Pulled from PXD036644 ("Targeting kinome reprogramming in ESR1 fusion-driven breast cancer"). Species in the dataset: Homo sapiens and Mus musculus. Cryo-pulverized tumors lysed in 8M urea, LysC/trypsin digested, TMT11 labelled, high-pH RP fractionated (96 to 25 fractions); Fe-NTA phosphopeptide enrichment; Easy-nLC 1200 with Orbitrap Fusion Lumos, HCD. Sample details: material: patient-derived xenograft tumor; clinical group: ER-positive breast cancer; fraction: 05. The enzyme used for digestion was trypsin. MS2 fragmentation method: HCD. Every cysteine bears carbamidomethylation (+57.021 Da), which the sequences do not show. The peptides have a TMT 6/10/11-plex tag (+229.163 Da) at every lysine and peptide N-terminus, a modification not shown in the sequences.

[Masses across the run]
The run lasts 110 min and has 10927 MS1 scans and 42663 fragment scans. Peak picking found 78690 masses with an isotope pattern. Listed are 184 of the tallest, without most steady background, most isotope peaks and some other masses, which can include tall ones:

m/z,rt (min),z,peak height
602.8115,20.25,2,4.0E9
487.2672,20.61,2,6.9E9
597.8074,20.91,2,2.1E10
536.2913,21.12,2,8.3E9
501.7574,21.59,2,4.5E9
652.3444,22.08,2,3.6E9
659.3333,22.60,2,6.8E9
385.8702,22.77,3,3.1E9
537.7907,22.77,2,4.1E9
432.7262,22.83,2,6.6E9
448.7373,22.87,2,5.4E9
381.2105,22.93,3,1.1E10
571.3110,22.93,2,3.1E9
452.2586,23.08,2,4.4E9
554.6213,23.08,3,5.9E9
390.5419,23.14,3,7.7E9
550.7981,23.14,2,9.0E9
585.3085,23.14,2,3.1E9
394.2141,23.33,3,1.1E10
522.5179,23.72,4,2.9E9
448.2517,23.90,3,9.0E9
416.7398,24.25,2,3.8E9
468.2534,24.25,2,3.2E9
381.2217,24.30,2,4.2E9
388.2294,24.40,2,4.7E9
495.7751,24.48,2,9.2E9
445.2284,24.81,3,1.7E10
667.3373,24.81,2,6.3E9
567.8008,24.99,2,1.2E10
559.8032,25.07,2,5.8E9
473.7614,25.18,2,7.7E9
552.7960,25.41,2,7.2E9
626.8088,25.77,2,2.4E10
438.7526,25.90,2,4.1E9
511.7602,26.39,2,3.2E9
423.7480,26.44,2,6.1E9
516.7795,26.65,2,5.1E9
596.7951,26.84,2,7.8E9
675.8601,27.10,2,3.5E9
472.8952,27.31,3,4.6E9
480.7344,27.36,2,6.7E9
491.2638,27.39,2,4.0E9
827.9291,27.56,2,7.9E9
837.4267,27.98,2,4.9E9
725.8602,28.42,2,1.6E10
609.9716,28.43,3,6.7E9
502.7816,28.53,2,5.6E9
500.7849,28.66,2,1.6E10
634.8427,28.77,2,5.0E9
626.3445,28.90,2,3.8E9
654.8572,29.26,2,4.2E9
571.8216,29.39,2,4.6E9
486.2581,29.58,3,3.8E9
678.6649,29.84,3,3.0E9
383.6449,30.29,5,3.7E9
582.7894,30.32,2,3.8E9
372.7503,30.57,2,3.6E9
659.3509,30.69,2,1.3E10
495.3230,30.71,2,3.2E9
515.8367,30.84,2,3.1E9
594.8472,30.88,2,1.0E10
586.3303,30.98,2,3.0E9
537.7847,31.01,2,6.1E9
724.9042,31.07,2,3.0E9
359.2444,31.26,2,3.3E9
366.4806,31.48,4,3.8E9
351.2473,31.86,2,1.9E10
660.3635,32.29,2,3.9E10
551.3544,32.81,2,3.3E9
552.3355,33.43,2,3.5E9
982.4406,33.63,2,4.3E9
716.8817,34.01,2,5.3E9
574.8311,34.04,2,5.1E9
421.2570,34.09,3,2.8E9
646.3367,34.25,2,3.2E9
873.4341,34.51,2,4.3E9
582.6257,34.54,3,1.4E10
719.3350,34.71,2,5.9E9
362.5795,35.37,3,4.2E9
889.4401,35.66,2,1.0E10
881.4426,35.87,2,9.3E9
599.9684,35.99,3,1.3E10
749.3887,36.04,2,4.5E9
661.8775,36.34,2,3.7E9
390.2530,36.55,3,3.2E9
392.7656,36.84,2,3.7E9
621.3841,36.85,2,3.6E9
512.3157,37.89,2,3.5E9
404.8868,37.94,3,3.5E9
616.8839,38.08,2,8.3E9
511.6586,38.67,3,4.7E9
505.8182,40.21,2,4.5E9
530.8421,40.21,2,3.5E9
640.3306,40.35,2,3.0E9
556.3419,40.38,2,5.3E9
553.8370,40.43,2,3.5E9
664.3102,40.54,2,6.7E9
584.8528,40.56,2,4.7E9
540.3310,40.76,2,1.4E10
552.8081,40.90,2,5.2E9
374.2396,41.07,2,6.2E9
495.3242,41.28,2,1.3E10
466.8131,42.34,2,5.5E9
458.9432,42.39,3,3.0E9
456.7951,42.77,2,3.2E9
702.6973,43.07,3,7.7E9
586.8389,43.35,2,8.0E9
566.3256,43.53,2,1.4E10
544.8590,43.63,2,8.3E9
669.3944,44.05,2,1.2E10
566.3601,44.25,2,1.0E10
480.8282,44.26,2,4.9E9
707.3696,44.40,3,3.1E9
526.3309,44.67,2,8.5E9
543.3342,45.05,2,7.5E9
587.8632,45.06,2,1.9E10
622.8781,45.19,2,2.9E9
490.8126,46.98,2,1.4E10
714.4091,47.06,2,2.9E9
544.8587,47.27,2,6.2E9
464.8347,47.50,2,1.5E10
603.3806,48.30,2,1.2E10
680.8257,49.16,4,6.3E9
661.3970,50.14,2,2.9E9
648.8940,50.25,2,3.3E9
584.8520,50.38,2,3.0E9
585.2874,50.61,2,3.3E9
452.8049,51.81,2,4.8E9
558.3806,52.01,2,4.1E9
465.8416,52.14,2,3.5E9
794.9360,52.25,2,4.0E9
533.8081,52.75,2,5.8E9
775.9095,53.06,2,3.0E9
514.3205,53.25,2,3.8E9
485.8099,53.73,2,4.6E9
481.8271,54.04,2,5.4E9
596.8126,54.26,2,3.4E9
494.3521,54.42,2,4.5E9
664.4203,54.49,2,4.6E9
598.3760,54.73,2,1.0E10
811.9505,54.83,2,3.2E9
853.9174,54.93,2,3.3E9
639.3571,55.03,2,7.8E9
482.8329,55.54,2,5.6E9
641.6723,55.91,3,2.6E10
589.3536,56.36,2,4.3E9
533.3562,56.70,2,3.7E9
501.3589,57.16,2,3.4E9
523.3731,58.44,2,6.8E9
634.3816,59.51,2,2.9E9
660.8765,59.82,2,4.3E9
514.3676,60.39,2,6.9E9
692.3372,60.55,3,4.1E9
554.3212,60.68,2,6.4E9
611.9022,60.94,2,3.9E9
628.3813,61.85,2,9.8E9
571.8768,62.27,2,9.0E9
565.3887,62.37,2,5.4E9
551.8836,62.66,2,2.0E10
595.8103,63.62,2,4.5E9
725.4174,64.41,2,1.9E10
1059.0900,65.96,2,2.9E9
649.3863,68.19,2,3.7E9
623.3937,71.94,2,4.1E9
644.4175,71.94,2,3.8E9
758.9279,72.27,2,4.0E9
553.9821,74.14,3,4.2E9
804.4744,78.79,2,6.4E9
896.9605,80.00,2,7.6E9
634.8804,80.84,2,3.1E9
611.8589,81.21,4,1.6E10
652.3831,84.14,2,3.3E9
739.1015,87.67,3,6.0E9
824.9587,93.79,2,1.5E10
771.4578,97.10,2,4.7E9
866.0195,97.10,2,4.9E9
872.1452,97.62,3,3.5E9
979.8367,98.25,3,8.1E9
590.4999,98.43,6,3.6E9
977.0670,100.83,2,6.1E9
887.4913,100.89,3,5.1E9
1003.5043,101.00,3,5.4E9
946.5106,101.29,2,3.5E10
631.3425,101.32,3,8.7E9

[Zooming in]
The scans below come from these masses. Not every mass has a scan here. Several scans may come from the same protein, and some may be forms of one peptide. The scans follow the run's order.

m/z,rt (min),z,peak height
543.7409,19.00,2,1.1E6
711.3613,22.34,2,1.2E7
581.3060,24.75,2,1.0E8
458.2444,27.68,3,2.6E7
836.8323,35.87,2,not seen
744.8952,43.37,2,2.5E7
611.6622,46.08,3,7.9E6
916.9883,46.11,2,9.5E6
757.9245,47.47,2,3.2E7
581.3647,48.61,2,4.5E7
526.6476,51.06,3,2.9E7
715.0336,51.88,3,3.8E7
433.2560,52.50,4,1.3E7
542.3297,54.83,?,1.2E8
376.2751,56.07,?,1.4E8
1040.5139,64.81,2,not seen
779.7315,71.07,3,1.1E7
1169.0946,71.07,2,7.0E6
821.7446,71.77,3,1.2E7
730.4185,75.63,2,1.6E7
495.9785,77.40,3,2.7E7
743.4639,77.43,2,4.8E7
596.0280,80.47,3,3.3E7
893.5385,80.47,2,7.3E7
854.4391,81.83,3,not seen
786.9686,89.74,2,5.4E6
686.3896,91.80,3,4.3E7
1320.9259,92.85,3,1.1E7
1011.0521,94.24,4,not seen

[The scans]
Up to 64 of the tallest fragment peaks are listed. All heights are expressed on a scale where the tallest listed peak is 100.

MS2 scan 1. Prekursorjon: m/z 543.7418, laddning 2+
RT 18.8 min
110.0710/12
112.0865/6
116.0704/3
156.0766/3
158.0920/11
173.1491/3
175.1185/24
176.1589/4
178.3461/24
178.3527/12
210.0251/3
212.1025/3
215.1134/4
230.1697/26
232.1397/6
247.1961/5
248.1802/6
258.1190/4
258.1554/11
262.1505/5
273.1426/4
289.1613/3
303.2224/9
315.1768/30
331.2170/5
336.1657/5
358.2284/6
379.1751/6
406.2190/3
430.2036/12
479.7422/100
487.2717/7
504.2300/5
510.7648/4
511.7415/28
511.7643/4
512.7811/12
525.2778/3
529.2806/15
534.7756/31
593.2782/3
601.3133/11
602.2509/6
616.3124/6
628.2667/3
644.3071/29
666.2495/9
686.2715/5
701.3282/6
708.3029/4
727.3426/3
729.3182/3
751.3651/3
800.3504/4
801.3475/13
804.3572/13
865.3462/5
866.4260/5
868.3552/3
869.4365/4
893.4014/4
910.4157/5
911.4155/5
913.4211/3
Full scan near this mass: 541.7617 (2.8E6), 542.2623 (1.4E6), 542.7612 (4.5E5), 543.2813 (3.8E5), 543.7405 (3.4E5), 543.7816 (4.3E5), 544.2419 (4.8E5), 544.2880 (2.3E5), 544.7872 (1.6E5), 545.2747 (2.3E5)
Fragment assignments:
mz,ion
175.1185,y1
232.1397,y2
379.1751,y3
331.2170,b1
593.2782,b3
708.3029,b4
158.0920,y1-17
215.1134,y2-17
315.1768,y3-64
430.2036,y4-64
529.2806,b3-64
644.3071,b4-64
303.2224,a1
511.7415,parent-64(2+)
112.0865,immonium R-17
230.1697,intact tag
Assignment: TM(ox)DDM(ox)GR (0.90)
Protein: Amine oxidase [flavin-containing] B (MAOB, P27338)

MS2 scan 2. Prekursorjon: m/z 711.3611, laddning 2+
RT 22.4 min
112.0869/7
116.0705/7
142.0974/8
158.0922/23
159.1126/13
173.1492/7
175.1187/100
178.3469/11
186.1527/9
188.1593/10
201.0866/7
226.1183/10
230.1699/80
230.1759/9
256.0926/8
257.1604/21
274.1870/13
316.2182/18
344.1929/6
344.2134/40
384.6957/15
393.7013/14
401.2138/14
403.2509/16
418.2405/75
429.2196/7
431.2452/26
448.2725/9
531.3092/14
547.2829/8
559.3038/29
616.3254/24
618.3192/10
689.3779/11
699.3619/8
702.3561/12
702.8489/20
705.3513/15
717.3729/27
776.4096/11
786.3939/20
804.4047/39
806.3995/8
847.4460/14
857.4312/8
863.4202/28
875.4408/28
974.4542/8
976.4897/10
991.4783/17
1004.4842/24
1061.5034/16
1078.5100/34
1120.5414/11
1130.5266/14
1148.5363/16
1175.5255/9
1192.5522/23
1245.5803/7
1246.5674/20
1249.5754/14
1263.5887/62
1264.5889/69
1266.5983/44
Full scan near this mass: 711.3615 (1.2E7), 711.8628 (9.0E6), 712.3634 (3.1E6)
Fragment assignments:
mz,ion
175.1187,y1
274.1870,y2
418.2405,y4
547.2829,y5
618.3192,y6
705.3513,y7
806.3995,y8
863.4202,y9
991.4783,y10
1078.5100,y11
344.2134,b1
431.2452,b2
559.3038,b3
616.3254,b4
717.3729,b5
804.4047,b6
875.4408,b7
1004.4842,b8
1061.5034,b9
1148.5363,b10
158.0922,y1-17
257.1604,y2-17
344.1929,y3-17
401.2138,y4-17
974.4542,y10-17
699.3619,b5-18
786.3939,b6-18
857.4312,b7-18
1130.5266,b10-18
316.2182,a1
403.2509,a2
531.3092,a3
689.3779,a5
776.4096,a6
847.4460,a7
976.4897,a8
1120.5414,a10
702.3561,parent-18(2+)
702.8489,parent-17(2+)
201.0866,int AE
112.0869,immonium R-17
230.1699,intact tag
Assignment: NSQGTSAEGSVR (0.99)
Protein: Golgin subfamily A member 3 (Golga3, P55937, Mus musculus)

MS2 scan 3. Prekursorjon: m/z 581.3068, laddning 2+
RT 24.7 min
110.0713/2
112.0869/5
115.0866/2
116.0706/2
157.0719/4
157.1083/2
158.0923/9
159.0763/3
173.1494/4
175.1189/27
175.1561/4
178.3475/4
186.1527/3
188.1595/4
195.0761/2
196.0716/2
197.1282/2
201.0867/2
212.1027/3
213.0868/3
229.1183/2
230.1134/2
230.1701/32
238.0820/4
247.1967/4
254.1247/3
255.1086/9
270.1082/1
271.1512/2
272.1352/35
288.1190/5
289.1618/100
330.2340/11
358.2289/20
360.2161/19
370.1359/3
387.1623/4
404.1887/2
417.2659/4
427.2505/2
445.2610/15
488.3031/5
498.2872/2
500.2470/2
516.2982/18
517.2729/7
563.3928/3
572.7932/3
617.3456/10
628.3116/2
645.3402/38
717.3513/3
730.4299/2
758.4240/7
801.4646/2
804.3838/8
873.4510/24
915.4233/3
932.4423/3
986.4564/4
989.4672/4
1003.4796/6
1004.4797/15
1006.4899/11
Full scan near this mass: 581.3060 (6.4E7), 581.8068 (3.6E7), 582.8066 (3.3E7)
Fragment assignments:
mz,ion
175.1189,y1
289.1618,y2
404.1887,y3
517.2729,y4
717.3513,y6
804.3838,y7
358.2289,b1
445.2610,b2
516.2982,b3
645.3402,b4
758.4240,b5
873.4510,b6
157.1083,y1-18
158.0923,y1-17
271.1512,y2-18
272.1352,y2-17
387.1623,y3-17
500.2470,y4-17
427.2505,b2-18
498.2872,b3-18
628.3116,b4-17
330.2340,a1
417.2659,a2
488.3031,a3
617.3456,a4
730.4299,a5
572.7932,parent-17(2+)
159.0763,int SA
201.0867,int AE
229.1183,int LD
270.1082,int SAE-18
288.1190,int SAE
112.0869,immonium R-17
230.1701,intact tag
Assignment: QSAELDNR (0.99)
Protein: Isoform 3 of Protein RUFY3 (RUFY3, Q7L099-3) (or a close relative)

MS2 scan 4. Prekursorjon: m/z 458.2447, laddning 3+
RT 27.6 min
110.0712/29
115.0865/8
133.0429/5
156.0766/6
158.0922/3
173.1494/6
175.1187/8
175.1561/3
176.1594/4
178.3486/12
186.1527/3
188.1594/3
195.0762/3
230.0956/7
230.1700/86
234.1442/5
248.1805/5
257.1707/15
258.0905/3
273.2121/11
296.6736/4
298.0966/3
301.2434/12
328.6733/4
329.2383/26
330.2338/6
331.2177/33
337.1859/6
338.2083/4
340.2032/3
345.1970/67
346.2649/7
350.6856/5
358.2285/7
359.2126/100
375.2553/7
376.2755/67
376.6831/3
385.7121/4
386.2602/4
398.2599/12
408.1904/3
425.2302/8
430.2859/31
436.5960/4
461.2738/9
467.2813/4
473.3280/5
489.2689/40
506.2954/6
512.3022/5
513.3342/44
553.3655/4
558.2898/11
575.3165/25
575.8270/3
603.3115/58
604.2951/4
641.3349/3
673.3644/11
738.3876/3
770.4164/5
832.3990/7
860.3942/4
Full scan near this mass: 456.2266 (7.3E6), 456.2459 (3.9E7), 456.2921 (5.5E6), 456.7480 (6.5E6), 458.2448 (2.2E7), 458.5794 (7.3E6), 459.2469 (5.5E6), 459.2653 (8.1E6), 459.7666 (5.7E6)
Fragment assignments:
mz,ion
376.2755,y1
513.3342,y2
257.1707,y2(2+)
673.3644,y3
337.1859,y3(2+)
770.4164,y4
385.7121,y4(2+)
329.2383,b1
489.2689,b2
603.3115,b3
860.3942,b5
328.6733,y3-17(2+)
301.2434,a1
461.2738,a2
575.3165,a3
832.3990,a5
110.0712,immonium H
133.0429,immonium C(cam)
230.1700,intact tag
Assignment: VCNPCHK (0.99)
Protein: Isoform 3 of Protein RUFY3 (RUFY3, Q7L099-3) (or a close relative)

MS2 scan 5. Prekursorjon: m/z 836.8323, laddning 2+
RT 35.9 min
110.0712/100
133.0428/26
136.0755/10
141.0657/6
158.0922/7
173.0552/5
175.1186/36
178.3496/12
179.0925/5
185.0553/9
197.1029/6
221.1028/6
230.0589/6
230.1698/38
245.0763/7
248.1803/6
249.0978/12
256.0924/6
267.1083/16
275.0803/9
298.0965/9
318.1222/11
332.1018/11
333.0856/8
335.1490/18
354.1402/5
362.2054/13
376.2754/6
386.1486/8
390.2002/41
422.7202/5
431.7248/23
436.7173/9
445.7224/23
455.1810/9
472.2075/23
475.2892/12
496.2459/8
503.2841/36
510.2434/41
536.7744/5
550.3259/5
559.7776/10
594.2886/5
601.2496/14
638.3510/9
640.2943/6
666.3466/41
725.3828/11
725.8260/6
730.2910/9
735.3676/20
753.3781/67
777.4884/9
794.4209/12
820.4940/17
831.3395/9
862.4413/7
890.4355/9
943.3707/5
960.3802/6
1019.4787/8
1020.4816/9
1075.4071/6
Fragment assignments: none
Assignment: unknown

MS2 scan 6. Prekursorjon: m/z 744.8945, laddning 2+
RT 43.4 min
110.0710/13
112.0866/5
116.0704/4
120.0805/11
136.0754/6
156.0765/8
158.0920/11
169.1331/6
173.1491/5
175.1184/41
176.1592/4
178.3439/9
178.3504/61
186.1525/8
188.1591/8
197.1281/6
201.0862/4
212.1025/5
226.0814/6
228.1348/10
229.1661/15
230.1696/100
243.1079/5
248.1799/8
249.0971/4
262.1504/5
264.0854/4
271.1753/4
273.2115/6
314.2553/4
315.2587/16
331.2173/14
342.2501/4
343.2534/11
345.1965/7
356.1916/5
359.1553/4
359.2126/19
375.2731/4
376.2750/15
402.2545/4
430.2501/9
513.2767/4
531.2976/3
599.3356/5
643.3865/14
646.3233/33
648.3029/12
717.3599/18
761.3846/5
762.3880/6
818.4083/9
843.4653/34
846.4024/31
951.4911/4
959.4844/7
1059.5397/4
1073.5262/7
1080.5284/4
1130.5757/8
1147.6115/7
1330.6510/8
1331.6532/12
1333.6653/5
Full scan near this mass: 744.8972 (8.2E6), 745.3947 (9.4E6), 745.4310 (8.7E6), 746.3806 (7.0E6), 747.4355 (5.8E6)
Fragment assignments:
mz,ion
175.1184,y1
643.3865,y5
843.4653,y7
1059.5397,y9
1130.5757,y10
359.2126,b1
430.2501,b2
531.2976,b3
646.3233,b4
717.3599,b5
846.4024,b6
959.4844,b7
1073.5262,b8
158.0920,y1-17
271.1753,y2-17
513.2767,y4-17
331.2173,a1
402.2545,a2
818.4083,a6
356.1916,int LNQ
359.1553,int ATDA
112.0866,immonium R-17
230.1696,intact tag
Assignment: EATDAELNQLR (0.99)
Protein: Golgin subfamily A member 3 (Golga3, P55937, Mus musculus)

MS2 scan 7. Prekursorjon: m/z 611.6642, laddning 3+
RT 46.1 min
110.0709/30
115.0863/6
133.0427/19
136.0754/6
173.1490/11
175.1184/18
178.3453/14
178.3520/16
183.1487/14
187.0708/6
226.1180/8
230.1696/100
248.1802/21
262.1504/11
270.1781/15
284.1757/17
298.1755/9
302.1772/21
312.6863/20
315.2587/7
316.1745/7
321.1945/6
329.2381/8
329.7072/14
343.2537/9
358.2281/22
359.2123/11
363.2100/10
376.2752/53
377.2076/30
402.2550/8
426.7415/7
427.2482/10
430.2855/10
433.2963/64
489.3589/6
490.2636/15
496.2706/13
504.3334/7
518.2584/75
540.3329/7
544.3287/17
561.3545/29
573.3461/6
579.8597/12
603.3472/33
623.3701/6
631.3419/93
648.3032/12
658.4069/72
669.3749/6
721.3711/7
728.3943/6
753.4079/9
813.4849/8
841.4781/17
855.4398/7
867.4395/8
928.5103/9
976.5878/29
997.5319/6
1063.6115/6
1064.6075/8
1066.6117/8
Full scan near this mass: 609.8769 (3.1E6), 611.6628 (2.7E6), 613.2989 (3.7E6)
Fragment assignments:
mz,ion
376.2752,y1
433.2963,y2
561.3545,y3
658.4069,y4
329.7072,y4(2+)
358.2281,b1
518.2584,b2
631.3419,b3
728.3943,b4
841.4781,b5
928.5103,b6
544.3287,y3-17
321.1945,y4-17(2+)
997.5319,b7-18
490.2636,a2
603.3472,a3
813.4849,a5
226.1180,int PQ
298.1755,int PIS
133.0427,immonium C(cam)
230.1696,intact tag
Assignment: QCIPISSCPQGK (0.99)
Protein: BMP-binding endothelial regulator protein (BMPER, Q8N8U9)

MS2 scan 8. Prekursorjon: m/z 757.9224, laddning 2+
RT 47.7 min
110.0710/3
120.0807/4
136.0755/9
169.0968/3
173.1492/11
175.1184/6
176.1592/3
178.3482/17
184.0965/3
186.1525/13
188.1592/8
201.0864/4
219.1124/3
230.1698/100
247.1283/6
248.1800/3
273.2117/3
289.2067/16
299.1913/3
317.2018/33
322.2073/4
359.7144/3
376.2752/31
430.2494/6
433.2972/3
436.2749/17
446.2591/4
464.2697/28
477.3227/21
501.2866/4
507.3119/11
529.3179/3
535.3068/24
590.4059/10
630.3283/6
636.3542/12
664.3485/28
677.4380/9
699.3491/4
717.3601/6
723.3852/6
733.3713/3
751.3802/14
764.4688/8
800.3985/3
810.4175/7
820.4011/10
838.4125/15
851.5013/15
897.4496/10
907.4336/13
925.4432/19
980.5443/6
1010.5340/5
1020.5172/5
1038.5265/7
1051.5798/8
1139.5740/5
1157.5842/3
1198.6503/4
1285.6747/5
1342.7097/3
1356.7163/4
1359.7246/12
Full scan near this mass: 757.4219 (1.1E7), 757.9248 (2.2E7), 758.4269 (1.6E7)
Fragment assignments:
mz,ion
376.2752,y1
477.3227,y2
590.4059,y3
677.4380,y4
764.4688,y5
851.5013,y6
980.5443,y7
1051.5798,y8
1198.6503,y9
317.2018,b1
464.2697,b2
535.3068,b3
664.3485,b4
751.3802,b5
838.4125,b6
925.4432,b7
1038.5265,b8
1139.5740,b9
446.2591,b2-18
733.3713,b5-18
820.4011,b6-18
907.4336,b7-18
1020.5172,b8-18
289.2067,a1
436.2749,a2
507.3119,a3
636.3542,a4
723.3852,a5
810.4175,a6
897.4496,a7
1010.5340,a8
201.0864,int AE
219.1124,int FA
120.0807,immonium F
230.1698,intact tag
Assignment: SFAESSSLTK (0.99)
Protein: Zinc finger protein 552 (ZNF552, Q9H707) (or a close relative)

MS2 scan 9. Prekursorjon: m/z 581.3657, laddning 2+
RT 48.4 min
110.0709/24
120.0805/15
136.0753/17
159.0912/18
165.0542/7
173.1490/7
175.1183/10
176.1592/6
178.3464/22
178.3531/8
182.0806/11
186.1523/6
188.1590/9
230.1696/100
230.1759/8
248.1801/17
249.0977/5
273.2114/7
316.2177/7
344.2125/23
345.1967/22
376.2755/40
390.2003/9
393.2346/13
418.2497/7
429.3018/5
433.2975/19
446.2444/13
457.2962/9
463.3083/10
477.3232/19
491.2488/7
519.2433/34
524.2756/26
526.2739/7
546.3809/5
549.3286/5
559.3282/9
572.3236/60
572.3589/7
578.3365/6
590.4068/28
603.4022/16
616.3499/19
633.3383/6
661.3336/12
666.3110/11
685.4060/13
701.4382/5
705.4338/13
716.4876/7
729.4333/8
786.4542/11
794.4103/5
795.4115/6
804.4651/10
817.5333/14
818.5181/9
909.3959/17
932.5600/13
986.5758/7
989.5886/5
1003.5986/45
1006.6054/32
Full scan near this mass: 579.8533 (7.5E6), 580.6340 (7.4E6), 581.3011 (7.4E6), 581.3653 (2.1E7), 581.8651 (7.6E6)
Fragment assignments:
mz,ion
376.2755,y1
433.2975,y2
546.3809,y3
603.4022,y4
716.4876,y5
817.5333,y6
345.1967,b1
446.2444,b2
559.3282,b3
616.3499,b4
729.4333,b5
786.4542,b6
418.2497,a2
701.4382,a5
572.3589,parent-18(2+)
230.1696,intact tag
Assignment: DTLGIGK (0.65); alternatively DTLGLGK (0.35)
Leucine and isoleucine cannot be told apart here.
Protein: SH2/SH3 adapter protein NCK1 (NCK1, P16333) (or a close relative)

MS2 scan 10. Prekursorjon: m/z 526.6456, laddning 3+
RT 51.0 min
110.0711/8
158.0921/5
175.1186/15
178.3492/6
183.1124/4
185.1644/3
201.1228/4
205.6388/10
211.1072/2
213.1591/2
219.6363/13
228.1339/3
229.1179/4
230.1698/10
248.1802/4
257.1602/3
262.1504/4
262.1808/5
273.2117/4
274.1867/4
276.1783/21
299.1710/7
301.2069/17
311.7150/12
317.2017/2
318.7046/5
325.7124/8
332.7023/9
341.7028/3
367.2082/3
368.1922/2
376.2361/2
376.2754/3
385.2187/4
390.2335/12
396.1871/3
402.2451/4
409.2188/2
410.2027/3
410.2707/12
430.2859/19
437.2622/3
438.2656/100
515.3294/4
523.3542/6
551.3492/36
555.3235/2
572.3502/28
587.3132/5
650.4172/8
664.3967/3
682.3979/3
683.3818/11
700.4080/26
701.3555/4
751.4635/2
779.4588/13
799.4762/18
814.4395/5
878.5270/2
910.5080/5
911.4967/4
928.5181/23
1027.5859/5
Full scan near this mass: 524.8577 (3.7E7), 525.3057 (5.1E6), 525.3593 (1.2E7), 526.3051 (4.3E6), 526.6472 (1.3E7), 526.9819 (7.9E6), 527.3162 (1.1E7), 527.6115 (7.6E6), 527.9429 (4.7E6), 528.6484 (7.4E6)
Fragment assignments:
mz,ion
175.1186,y1
274.1867,y2
402.2451,y3
515.3294,y4
572.3502,y5
700.4080,y6
799.4762,y7
928.5181,y8
1027.5859,y9
301.2069,b1
438.2656,b2
219.6363,b2(2+)
551.3492,b3
276.1783,b3(2+)
650.4172,b4
325.7124,b4(2+)
779.4588,b5
390.2335,b5(2+)
878.5270,b6
158.0921,y1-17
257.1602,y2-17
385.2187,y3-17
555.3235,y5-17
683.3818,y6-17
910.5080,y8-18
911.4967,y8-17
273.2117,a1
410.2707,a2
523.3542,a3
751.4635,a5
185.1644,int LV-28
201.1228,int VE-28
211.1072,int VE-18
213.1591,int LV
228.1339,int VQ
229.1179,int VE
299.1710,int QGL
110.0711,immonium H
230.1698,intact tag
Assignment: AHLVEVQGLQVR (0.99)
Protein: Neurabin-1 (PPP1R9A, Q9ULJ8)

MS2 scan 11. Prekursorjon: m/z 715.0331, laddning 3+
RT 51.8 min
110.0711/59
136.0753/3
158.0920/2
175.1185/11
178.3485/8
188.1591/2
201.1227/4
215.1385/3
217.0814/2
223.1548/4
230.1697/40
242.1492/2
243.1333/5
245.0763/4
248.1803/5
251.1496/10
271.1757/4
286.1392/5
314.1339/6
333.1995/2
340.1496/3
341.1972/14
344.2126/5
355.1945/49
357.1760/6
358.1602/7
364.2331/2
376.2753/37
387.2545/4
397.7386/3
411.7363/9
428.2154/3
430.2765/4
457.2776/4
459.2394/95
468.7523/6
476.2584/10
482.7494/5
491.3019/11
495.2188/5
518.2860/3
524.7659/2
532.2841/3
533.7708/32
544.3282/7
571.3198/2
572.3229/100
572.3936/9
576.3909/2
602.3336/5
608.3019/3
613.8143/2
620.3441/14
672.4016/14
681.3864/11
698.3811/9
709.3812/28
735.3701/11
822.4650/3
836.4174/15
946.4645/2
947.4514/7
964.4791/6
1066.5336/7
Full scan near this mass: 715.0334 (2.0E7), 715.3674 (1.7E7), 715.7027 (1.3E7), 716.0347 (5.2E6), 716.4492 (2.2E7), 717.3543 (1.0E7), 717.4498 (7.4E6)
Fragment assignments:
mz,ion
376.2753,y1
491.3019,y2
620.3441,y3
735.3701,y4
836.4174,y5
964.4791,y6
344.2126,b1
459.2394,b2
572.3229,b3
709.3812,b4
355.1945,b4(2+)
822.4650,b5
411.7363,b5(2+)
476.2584,b6(2+)
1066.5336,b7
533.7708,b7(2+)
602.3336,y3-18
946.4645,y6-18
947.4514,y6-17
524.7659,b7-18(2+)
544.3282,a3
681.3864,a4
215.1385,int LE-28
217.0814,int TD
223.1548,int LH-28
242.1492,int IQ
243.1333,int LE
245.0763,int ED
251.1496,int LH
340.1496,int LED-18
357.1760,int DIQ
358.1602,int LED
364.2331,int LHL
495.2188,int HLED
110.0711,immonium H
230.1697,intact tag
Assignment: NDLHLEDIQTDEDK (0.99)
Protein: Centrosomal protein of 97 kDa (CEP97, Q8IW35)

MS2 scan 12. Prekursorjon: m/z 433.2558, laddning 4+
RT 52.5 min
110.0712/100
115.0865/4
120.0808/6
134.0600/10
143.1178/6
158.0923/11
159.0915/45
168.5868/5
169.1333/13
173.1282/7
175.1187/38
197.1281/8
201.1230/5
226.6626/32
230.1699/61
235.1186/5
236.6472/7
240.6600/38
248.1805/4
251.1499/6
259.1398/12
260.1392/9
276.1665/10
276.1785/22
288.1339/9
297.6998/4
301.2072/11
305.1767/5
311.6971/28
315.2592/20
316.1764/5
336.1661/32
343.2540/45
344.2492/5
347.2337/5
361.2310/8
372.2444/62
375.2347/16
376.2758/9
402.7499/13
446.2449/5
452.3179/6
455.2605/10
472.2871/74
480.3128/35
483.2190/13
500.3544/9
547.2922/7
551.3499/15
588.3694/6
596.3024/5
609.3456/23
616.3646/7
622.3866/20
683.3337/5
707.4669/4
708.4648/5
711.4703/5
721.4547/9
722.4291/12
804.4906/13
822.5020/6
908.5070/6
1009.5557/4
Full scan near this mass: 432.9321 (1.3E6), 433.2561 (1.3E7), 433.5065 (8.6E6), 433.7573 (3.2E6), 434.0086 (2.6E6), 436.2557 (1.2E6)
Fragment assignments:
mz,ion
175.1187,y1
276.1665,y2
375.2347,y3
472.2871,y4
236.6472,y4(2+)
609.3456,y5
305.1767,y5(2+)
722.4291,y6
908.5070,y7
1009.5557,y8
343.2540,b1
480.3128,b2
240.6600,b2(2+)
551.3499,b3
276.1785,b3(2+)
622.3866,b4
311.6971,b4(2+)
721.4547,b5
361.2310,b5(2+)
822.5020,b6
158.0923,y1-17
259.1398,y2-17
455.2605,y4-17
446.2449,y7-17(2+)
804.4906,b6-18
402.7499,b6-18(2+)
315.2592,a1
452.3179,a2
169.1333,int PV-28
173.1282,int VT-28
197.1281,int PV
201.1230,int VT
235.1186,int HP
251.1499,int IH
260.1392,int TW-28
288.1339,int TW
110.0712,immonium H
159.0915,immonium W
230.1699,intact tag
Assignment: IHAAVTWIHPVTR (0.99)
Protein: Mitogen-activated protein kinase kinase kinase kinase 2 (MAP4K2, Q12851)

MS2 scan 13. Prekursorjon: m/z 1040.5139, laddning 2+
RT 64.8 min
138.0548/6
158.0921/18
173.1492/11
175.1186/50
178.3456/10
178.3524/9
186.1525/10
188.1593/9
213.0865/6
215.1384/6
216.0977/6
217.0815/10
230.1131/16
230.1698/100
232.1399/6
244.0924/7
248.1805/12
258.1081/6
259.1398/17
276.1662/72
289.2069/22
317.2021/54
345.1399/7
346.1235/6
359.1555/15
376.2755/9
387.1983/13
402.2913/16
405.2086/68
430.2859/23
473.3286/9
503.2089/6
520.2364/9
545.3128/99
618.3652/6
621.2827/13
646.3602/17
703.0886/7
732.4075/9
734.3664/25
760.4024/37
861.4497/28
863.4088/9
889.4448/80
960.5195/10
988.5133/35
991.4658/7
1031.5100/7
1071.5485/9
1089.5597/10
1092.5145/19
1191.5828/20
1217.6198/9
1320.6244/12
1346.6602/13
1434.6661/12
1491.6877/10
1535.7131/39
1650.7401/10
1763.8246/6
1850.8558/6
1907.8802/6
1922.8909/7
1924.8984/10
Fragment assignments:
mz,ion
175.1186,y1
276.1662,y2
405.2086,y3
520.2364,y4
621.2827,y5
734.3664,y6
863.4088,y7
991.4658,y8
1092.5145,y9
1191.5828,y10
1320.6244,y11
1434.6661,y12
1535.7131,y13
1650.7401,y14
1763.8246,y15
317.2021,b1
430.2859,b2
545.3128,b3
646.3602,b4
760.4024,b5
889.4448,b6
988.5133,b7
1089.5597,b8
1217.6198,b9
1346.6602,b10
158.0921,y1-17
259.1398,y2-17
387.1983,y3-18
503.2089,y4-17
1071.5485,b8-18
289.2069,a1
402.2913,a2
618.3652,a4
732.4075,a5
861.4497,a6
960.5195,a7
1031.5100,parent-18(2+)
215.1384,int IT
216.0977,int TN
217.0815,int DT
230.1131,int TQ
244.0924,int NE
258.1081,int QE
345.1399,int TNE
346.1235,int TDE
359.1555,int TQE
230.1698,intact tag
Assignment: SLDTNEVTQEITDETR (0.99)
Protein: Mitogen-activated protein kinase kinase kinase kinase 2 (MAP4K2, Q12851)

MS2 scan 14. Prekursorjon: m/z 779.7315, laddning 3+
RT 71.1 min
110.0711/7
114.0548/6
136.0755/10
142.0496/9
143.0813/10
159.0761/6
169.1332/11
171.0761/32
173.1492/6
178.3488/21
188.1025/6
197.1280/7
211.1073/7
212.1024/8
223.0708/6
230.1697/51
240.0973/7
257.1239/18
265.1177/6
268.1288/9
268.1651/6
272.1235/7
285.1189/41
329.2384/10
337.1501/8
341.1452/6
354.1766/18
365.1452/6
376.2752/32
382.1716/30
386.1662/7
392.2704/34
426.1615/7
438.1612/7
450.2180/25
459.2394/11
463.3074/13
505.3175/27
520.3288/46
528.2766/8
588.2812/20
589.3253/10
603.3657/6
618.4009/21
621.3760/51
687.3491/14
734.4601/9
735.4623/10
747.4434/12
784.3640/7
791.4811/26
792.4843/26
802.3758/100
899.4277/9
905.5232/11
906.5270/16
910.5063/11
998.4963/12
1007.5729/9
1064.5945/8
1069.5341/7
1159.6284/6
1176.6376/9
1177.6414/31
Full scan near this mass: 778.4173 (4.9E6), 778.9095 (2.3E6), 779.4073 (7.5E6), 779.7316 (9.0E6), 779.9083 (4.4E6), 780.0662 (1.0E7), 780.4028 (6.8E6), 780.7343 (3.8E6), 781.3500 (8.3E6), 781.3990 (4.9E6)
Fragment assignments:
mz,ion
376.2752,y1
505.3175,y2
618.4009,y3
747.4434,y4
910.5063,y5
459.2394,b2
588.2812,b3
687.3491,b4
802.3758,b5
899.4277,b6
998.4963,b7
1069.5341,b8
784.3640,b5-18
268.1651,int PVA
136.0755,immonium Y
230.1697,intact tag
Assignment: NDEVDPVAASAEYELEK (0.99)
Protein: Neurabin-1 (PPP1R9A, Q9ULJ8)

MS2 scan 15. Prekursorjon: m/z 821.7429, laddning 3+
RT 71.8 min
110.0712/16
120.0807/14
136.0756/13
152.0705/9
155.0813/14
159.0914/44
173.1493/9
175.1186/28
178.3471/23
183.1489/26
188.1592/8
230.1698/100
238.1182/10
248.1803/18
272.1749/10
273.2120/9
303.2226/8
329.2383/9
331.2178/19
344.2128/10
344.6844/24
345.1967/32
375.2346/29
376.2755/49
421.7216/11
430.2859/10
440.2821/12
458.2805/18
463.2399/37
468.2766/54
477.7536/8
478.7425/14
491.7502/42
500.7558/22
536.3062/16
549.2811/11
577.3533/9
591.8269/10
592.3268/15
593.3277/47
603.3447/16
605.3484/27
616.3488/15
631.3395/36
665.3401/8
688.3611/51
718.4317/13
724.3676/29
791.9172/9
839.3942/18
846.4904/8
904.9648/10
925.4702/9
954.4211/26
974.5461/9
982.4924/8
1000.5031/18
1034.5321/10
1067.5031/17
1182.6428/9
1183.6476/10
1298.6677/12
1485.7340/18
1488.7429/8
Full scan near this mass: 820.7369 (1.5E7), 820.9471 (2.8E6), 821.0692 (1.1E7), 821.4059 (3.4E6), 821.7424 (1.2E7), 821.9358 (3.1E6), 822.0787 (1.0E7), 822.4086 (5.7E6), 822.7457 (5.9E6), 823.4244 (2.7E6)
Fragment assignments:
mz,ion
376.2755,y1
536.3062,y2
593.3277,y3
724.3676,y4
839.3942,y5
954.4211,y6
1067.5031,y7
331.2178,b1
468.2766,b2
631.3395,b3
688.3611,b4
344.6844,b4(2+)
421.7216,b6(2+)
1000.5031,b8
500.7558,b8(2+)
549.2811,b9(2+)
925.4702,b7-18
463.2399,b7-18(2+)
982.4924,b8-18
491.7502,b8-18(2+)
303.2226,a1
440.2821,a2
603.3447,a3
155.0813,int GP
110.0712,immonium H
136.0756,immonium Y
159.0914,immonium W
230.1698,intact tag
Assignment: THYGPGTGPIWLDDMGCK (0.99)
Protein: Soluble scavenger receptor cysteine-rich domain-containing protein SSC5D (Ssc5d, Q8BV57, Mus musculus)

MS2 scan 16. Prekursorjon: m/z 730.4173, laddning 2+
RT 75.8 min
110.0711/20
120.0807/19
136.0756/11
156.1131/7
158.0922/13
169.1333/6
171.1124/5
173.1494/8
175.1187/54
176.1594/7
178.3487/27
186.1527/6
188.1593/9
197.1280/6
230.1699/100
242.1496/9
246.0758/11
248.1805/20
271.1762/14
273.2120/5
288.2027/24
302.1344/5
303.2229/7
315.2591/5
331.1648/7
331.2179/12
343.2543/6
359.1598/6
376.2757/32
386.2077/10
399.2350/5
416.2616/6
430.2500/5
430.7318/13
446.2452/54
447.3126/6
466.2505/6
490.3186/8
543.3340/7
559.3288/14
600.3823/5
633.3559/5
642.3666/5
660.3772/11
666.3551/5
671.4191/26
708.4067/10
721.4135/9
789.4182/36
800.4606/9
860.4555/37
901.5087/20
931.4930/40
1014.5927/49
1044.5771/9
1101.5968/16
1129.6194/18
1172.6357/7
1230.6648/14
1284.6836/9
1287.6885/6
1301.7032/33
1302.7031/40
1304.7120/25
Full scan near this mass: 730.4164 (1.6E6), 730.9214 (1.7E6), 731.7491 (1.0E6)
Fragment assignments:
mz,ion
175.1187,y1
288.2027,y2
416.2616,y4
600.3823,y6
671.4191,y7
800.4606,y8
901.5087,y9
1014.5927,y10
1129.6194,y11
331.2179,b1
446.2452,b2
559.3288,b3
660.3772,b4
789.4182,b5
860.4555,b6
931.4930,b7
1044.5771,b8
1101.5968,b9
1172.6357,b10
158.0922,y1-17
271.1762,y2-17
399.2350,y4-17
642.3666,b4-18
303.2229,a1
721.4135,parent-18(2+)
171.1124,int LG
242.1496,int ALG
302.1344,int TEA
230.1699,intact tag
Assignment: TDITEAALGALR (0.99)
Protein: NADPH:adrenodoxin oxidoreductase, mitochondrial (Fdxr, Q61578, Mus musculus)

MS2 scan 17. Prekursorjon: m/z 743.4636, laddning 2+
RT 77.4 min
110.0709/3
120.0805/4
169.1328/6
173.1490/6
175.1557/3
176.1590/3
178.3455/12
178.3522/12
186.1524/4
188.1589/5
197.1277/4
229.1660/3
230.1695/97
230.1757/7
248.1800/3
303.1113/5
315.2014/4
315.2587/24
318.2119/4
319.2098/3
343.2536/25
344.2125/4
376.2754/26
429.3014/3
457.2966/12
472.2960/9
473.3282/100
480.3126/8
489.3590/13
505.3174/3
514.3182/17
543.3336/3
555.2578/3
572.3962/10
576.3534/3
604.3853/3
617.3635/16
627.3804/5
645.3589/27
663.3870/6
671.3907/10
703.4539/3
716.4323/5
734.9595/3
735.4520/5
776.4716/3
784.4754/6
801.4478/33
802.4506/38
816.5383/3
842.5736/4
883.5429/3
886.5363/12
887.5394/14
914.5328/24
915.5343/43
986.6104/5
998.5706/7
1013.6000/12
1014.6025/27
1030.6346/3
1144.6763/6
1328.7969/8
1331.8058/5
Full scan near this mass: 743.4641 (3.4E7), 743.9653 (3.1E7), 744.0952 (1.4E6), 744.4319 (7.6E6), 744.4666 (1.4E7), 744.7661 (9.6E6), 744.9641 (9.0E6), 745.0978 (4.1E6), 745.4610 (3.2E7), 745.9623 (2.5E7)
Fragment assignments:
mz,ion
376.2754,y1
473.3282,y2
572.3962,y3
343.2536,b1
457.2966,b2
514.3182,b3
645.3589,b4
801.4478,b6
914.5328,b7
1013.6000,b8
315.2587,a1
429.3014,a2
617.3635,a4
886.5363,a7
303.1113,int NGM
230.1695,intact tag
Assignment: INGMVGLVPK (0.99)
Protein: SH2/SH3 adapter protein NCK1 (NCK1, P16333)
Probable co-eluting peptide: LEAQLVDLK, charge 2, m/z 743.96; its peaks: b2 472.2960, y2 489.3590, b3 543.3336, y3 604.3853, b4 671.3907, y4 703.4539, b5 784.4754, y5 816.5383, b6 883.5429, b7 998.5706, y8 1144.6763

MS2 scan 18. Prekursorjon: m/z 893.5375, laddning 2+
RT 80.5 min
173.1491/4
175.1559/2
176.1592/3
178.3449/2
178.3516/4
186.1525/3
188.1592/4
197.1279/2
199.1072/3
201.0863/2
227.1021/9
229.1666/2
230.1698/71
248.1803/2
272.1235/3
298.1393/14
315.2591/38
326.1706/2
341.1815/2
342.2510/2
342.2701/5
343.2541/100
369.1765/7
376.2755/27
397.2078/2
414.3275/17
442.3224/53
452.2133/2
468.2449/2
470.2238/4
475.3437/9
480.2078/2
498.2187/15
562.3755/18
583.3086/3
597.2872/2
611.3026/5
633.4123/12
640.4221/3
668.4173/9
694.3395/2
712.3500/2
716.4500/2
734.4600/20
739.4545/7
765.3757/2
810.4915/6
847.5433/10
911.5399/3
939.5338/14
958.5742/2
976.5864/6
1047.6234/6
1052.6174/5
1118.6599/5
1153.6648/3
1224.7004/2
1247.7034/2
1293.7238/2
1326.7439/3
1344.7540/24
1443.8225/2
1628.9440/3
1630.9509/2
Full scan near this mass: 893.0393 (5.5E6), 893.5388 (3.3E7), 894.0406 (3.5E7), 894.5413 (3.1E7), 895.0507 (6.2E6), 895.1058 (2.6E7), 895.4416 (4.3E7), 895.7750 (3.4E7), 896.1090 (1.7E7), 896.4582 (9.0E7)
Fragment assignments:
mz,ion
376.2755,y1
475.3437,y2
562.3755,y3
633.4123,y4
734.4600,y5
847.5433,y6
976.5864,y7
1047.6234,y8
1118.6599,y9
1247.7034,y10
1344.7540,y11
1443.8225,y12
343.2541,b1
442.3224,b2
668.4173,b4
739.4545,b5
810.4915,b6
939.5338,b7
1052.6174,b8
1153.6648,b9
1224.7004,b10
716.4500,y5-18
958.5742,y7-18
1326.7439,y11-18
1293.7238,b11-18
315.2591,a1
414.3275,a2
640.4221,a4
911.5399,a7
197.1279,int VP
199.1072,int PE-28
201.0863,int EA
227.1021,int PE
272.1235,int EAA
298.1393,int PEA
326.1706,int VPE
369.1765,int PEAA
397.2078,int VPEA
498.2187,int PEAAE
611.3026,int PEAAEI
230.1698,intact tag
Assignment: LVPEAAEITASVK (0.99)
Protein: Isoform 3 of Protein RUFY3 (RUFY3, Q7L099-3) (or a close relative)

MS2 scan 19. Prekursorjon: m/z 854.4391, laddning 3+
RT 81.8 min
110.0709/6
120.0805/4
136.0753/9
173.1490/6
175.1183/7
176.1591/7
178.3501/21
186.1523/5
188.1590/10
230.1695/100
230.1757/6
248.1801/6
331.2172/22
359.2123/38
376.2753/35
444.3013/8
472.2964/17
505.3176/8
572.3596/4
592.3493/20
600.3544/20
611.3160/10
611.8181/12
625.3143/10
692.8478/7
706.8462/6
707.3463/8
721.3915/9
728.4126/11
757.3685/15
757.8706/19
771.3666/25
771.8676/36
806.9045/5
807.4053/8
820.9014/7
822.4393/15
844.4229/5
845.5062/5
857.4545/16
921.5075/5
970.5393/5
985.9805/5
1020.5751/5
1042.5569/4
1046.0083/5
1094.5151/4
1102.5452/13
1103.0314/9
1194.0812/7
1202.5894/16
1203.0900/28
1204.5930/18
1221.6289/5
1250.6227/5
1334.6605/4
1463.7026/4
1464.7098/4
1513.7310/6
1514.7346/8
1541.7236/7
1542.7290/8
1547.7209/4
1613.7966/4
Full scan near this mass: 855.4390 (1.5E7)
Fragment assignments:
mz,ion
376.2753,y1
505.3176,y2
592.3493,y3
721.3915,y4
822.4393,y5
921.5075,y6
1020.5751,y7
1334.6605,y9
1463.7026,y10
359.2123,b1
472.2964,b2
600.3544,b3
728.4126,b4
857.4545,b5
970.5393,b6
1541.7236,b10
331.2172,a1
444.3013,a2
572.3596,a3
1513.7310,a10
136.0753,immonium Y
230.1695,intact tag
1464.7098,y10 iso1
1514.7346,a10 iso1
1542.7290,b10 iso1
Assignment: ELQQELQEYEVVTESEK and a sodium ion in place of a proton (+21.982 Da), position not fixed by the fragments (0.90)
Protein: Synapse-associated protein 1 (SYAP1, Q96A49)

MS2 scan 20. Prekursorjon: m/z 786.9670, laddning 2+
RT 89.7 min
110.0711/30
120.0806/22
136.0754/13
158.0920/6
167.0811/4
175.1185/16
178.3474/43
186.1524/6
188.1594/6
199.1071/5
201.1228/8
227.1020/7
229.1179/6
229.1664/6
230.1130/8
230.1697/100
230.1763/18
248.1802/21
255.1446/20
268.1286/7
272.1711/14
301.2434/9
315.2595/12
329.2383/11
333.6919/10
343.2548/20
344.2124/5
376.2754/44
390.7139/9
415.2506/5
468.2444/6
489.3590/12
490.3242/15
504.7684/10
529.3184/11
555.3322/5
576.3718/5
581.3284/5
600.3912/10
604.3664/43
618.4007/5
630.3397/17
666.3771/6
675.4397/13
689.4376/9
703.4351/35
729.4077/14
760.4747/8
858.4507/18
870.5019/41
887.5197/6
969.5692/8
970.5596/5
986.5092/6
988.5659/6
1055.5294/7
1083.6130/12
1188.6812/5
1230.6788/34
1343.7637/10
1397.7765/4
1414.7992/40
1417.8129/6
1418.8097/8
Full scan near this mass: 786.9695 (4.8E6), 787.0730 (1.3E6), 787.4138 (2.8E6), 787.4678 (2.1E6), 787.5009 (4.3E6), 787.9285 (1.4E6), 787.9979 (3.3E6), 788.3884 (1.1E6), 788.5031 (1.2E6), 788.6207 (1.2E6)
Fragment assignments:
mz,ion
175.1185,y1
272.1711,y2
870.5019,y8
969.5692,y9
1083.6130,y10
1230.6788,y11
343.2548,b1
490.3242,b2
604.3664,b3
703.4351,b4
887.5197,b6
988.5659,b7
1188.6812,b9
158.0920,y1-17
255.1446,y2-17
970.5596,b7-18
315.2595,a1
576.3718,a3
675.4397,a4
120.0806,immonium F
230.1697,intact tag
Assignment: IFNVPSTLSLPR (0.99)
Protein: Matrix metalloproteinase-19 (Mmp19, Q9JHI0, Mus musculus)

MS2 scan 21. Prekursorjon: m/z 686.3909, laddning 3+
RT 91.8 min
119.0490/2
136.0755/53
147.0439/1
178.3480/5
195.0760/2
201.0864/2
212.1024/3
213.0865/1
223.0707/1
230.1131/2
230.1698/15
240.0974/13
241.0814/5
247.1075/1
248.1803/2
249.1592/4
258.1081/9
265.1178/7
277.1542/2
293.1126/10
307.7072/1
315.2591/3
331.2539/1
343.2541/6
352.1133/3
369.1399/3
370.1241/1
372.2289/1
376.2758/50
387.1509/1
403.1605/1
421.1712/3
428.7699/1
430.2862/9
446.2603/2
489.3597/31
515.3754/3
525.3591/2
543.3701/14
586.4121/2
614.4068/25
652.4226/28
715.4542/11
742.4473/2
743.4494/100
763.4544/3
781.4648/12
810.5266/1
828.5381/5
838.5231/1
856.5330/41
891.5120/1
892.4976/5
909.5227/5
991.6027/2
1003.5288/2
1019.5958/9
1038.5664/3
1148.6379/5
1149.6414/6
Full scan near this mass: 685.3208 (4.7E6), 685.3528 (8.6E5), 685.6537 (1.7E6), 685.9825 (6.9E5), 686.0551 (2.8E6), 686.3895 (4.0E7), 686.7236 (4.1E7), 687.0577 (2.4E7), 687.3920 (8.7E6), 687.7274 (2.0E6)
Fragment assignments:
mz,ion
376.2758,y1
489.3597,y2
652.4226,y3
781.4648,y4
909.5227,y5
1038.5664,y6
343.2541,b1
430.2862,b2
543.3701,b3
614.4068,b4
743.4494,b5
856.5330,b6
1019.5958,b7
1148.6379,b8
763.4544,y4-18
891.5120,y5-18
892.4976,y5-17
446.2603,y5-18(2+)
525.3591,b3-18
838.5231,b6-18
315.2591,a1
515.3754,a3
586.4121,a4
715.4542,a5
828.5381,a6
991.6027,a7
201.0864,int AE
230.1131,int EQ-28
240.0974,int EQ-18
249.1592,int IY-28
258.1081,int EQ
265.1178,int YE-28
277.1542,int IY
293.1126,int YE
369.1399,int EQE-18
387.1509,int EQE
403.1605,int YEQ-18
421.1712,int YEQ
136.0755,immonium Y
230.1698,intact tag
1149.6414,b8 iso1
Assignment: LSLAEIYEQEYIK (0.80); alternatively LSLAEIYEQEYLK (0.15)
Leucine and isoleucine cannot be told apart here.
Protein: U3 small nucleolar ribonucleoprotein protein MPP10 (MPHOSPH10, O00566)

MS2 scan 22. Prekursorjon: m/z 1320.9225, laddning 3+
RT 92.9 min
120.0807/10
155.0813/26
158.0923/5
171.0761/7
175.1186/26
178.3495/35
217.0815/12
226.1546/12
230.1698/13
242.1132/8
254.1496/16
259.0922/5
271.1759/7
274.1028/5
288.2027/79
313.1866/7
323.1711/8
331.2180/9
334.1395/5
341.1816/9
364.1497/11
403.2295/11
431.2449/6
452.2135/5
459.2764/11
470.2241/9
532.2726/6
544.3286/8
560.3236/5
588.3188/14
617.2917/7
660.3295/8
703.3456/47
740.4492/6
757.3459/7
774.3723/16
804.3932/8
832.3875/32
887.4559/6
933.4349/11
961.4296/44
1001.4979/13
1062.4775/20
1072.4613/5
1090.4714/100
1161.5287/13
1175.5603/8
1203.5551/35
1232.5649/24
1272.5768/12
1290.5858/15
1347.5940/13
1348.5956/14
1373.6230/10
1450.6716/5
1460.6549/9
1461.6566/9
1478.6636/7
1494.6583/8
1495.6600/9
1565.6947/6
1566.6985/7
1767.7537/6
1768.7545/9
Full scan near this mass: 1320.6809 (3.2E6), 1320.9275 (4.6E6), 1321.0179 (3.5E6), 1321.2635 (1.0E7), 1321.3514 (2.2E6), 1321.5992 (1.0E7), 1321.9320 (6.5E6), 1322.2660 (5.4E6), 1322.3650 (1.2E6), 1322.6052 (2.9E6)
Fragment assignments:
mz,ion
175.1186,y1
288.2027,y2
403.2295,y3
532.2726,y4
660.3295,y5
774.3723,y6
887.4559,y7
1001.4979,y8
1161.5287,y9
1232.5649,y10
1347.5940,y11
1494.6583,y12
1565.6947,y13
1767.7537,y15
331.2180,b1
459.2764,b2
588.3188,b3
703.3456,b4
832.3875,b5
961.4296,b6
1090.4714,b7
1203.5551,b8
1290.5858,b9
1478.6636,b11
158.0923,y1-17
271.1759,y2-17
757.3459,y6-17
1072.4613,b7-18
1272.5768,b9-18
1373.6230,b10-18
1460.6549,b11-18
560.3236,a3
804.3932,a5
933.4349,a6
1062.4775,a7
1175.5603,a8
1450.6716,a11
155.0813,int PG
217.0815,int SE
242.1132,int SPG
254.1496,int PGV
259.0922,int EE
274.1028,int SDA
334.1395,int DAF
341.1816,int SPGV
364.1497,int SEF
470.2241,int PGVSE
617.2917,int PGVSEF
120.0807,immonium F
230.1698,intact tag
1348.5956,y11 iso1
1461.6566,b11-18 iso1
1495.6600,y12 iso1
1566.6985,y13 iso1
1768.7545,y15 iso1
Assignment: TQEDEEEISTSPGVSEFVSDAFDACNLNQEDLR (0.99)
Protein: Synapse-associated protein 1 (SYAP1, Q96A49)

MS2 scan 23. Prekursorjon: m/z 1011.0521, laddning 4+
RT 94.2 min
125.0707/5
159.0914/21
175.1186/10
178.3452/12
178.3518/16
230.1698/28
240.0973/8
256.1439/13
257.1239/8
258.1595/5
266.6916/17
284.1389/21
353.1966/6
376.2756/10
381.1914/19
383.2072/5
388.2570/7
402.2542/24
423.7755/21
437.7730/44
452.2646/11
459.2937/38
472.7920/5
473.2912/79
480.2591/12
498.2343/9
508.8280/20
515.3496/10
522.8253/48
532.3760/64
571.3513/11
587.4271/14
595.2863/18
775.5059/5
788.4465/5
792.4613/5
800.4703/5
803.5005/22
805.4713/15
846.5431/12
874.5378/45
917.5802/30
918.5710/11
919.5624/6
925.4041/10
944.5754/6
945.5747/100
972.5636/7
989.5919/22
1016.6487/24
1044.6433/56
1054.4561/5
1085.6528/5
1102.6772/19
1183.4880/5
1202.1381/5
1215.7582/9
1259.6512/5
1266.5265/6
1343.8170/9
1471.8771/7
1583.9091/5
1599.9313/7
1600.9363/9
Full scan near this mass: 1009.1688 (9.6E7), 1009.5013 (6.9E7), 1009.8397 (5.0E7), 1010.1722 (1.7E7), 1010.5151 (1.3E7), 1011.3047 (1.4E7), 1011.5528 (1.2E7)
Fragment assignments:
mz,ion
175.1186,y1
532.3760,y2
266.6916,y2(2+)
805.4713,y5
989.5919,y7
1102.6772,y8
1215.7582,y9
1343.8170,y10
1471.8771,y11
1599.9313,y12
800.4703,y12(2+)
587.4271,b1
803.5005,b3
402.2542,b3(2+)
874.5378,b4
437.7730,b4(2+)
945.5747,b5
473.2912,b5(2+)
1044.6433,b6
522.8253,b6(2+)
571.3513,b7(2+)
515.3496,y2-17
788.4465,y5-17
972.5636,y7-17
1085.6528,y8-17
775.5059,a3
846.5431,a4
917.5802,a5
1016.6487,a6
256.1439,int PW-28
257.1239,int QQ
284.1389,int PW
381.1914,int PPW
383.2072,int PWV
480.2591,int VPPW
498.2343,int PWVD
595.2863,int PPWVD
159.0914,immonium W
230.1698,intact tag
1600.9363,y12 iso1
Assignment: KSEAAVPPWVDTNDEETIQQQILALSADKR isolated at M+1 (0.65); alternatively KSEAAVPPWVDTN(deam)DEETIQQQILALSADKR (0.25)
Protein: Synapse-associated protein 1 (SYAP1, Q96A49)

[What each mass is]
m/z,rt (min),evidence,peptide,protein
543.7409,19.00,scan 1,TM(ox)DDM(ox)GR,MAOB
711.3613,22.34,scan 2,NSQGTSAEGSVR,Golga3
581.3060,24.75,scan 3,QSAELDNR,RUFY3 (or a close relative)
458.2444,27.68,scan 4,VCNPCHK,RUFY3 (or a close relative)
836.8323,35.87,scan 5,no label,-
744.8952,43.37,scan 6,EATDAELNQLR,Golga3
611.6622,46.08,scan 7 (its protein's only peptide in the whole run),QCIPISSCPQGK,BMPER (rests on one peptide)
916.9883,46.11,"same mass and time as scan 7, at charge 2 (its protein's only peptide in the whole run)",QCIPISSCPQGK,BMPER (rests on one peptide)
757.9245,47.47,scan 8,SFAESSSLTK,ZNF552 (or a close relative)
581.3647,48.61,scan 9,DTLGIGK (I or L uncertain),NCK1 (or a close relative)
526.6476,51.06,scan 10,AHLVEVQGLQVR,PPP1R9A
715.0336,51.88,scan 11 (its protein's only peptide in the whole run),NDLHLEDIQTDEDK,CEP97 (rests on one peptide)
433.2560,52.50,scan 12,IHAAVTWIHPVTR,MAP4K2
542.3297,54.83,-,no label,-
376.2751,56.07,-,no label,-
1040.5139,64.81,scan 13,SLDTNEVTQEITDETR,MAP4K2
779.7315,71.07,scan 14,NDEVDPVAASAEYELEK,PPP1R9A
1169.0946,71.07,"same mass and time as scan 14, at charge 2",NDEVDPVAASAEYELEK,PPP1R9A
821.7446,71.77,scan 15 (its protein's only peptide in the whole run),THYGPGTGPIWLDDMGCK,Ssc5d (rests on one peptide)
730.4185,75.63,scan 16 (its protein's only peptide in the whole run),TDITEAALGALR,Fdxr (rests on one peptide)
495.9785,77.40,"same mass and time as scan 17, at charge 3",INGMVGLVPK,NCK1
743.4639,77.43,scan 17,INGMVGLVPK,NCK1
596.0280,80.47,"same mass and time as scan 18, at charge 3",LVPEAAEITASVK,RUFY3 (or a close relative)
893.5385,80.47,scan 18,LVPEAAEITASVK,RUFY3 (or a close relative)
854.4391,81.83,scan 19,"ELQQELQEYEVVTESEK plus a sodium ion in place of a proton (+21.982 Da), site not determined",SYAP1
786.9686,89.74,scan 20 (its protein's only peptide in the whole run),IFNVPSTLSLPR,Mmp19 (rests on one peptide)
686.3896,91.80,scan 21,LSLAEIYEQEYIK (I or L uncertain),MPHOSPH10
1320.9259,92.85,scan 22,TQEDEEEISTSPGVSEFVSDAFDACNLNQEDLR,SYAP1
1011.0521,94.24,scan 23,KSEAAVPPWVDTNDEETIQQQILALSADKR isolated at M+1 (modification uncertain),SYAP1

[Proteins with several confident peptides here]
- Scans 2 and 6: 2 peptides of Golgin subfamily A member 3 (Golga3, P55937, Mus musculus). These scans cover residues 106-117 and 1014-1024 of its 1487 residues.
- Scans 3, 4 and 18: 3 peptides of Isoform 3 of Protein RUFY3 (RUFY3, Q7L099-3). These scans cover residues 139-151, 455-462 and 603-609 of its 620 residues. Each could also come from a close relative.
- Scans 9 and 17: 2 peptides of SH2/SH3 adapter protein NCK1 (NCK1, P16333). These scans cover residues 73-79 and 235-244 of its 377 residues. 1 of the peptides could also come from a close relative.
- Scans 10 and 14: 2 peptides of Neurabin-1 (PPP1R9A, Q9ULJ8). These scans cover residues 479-495 and 798-809 of its 1098 residues.
- Scans 12 and 13: 2 peptides of Mitogen-activated protein kinase kinase kinase kinase 2 (MAP4K2, Q12851). These scans cover residues 485-497 and 768-783 of its 820 residues.
- Scans 19, 22 and 23: 3 peptides of Synapse-associated protein 1 (SYAP1, Q96A49). These scans cover residues 119-148, 259-291 and 319-335 of its 352 residues.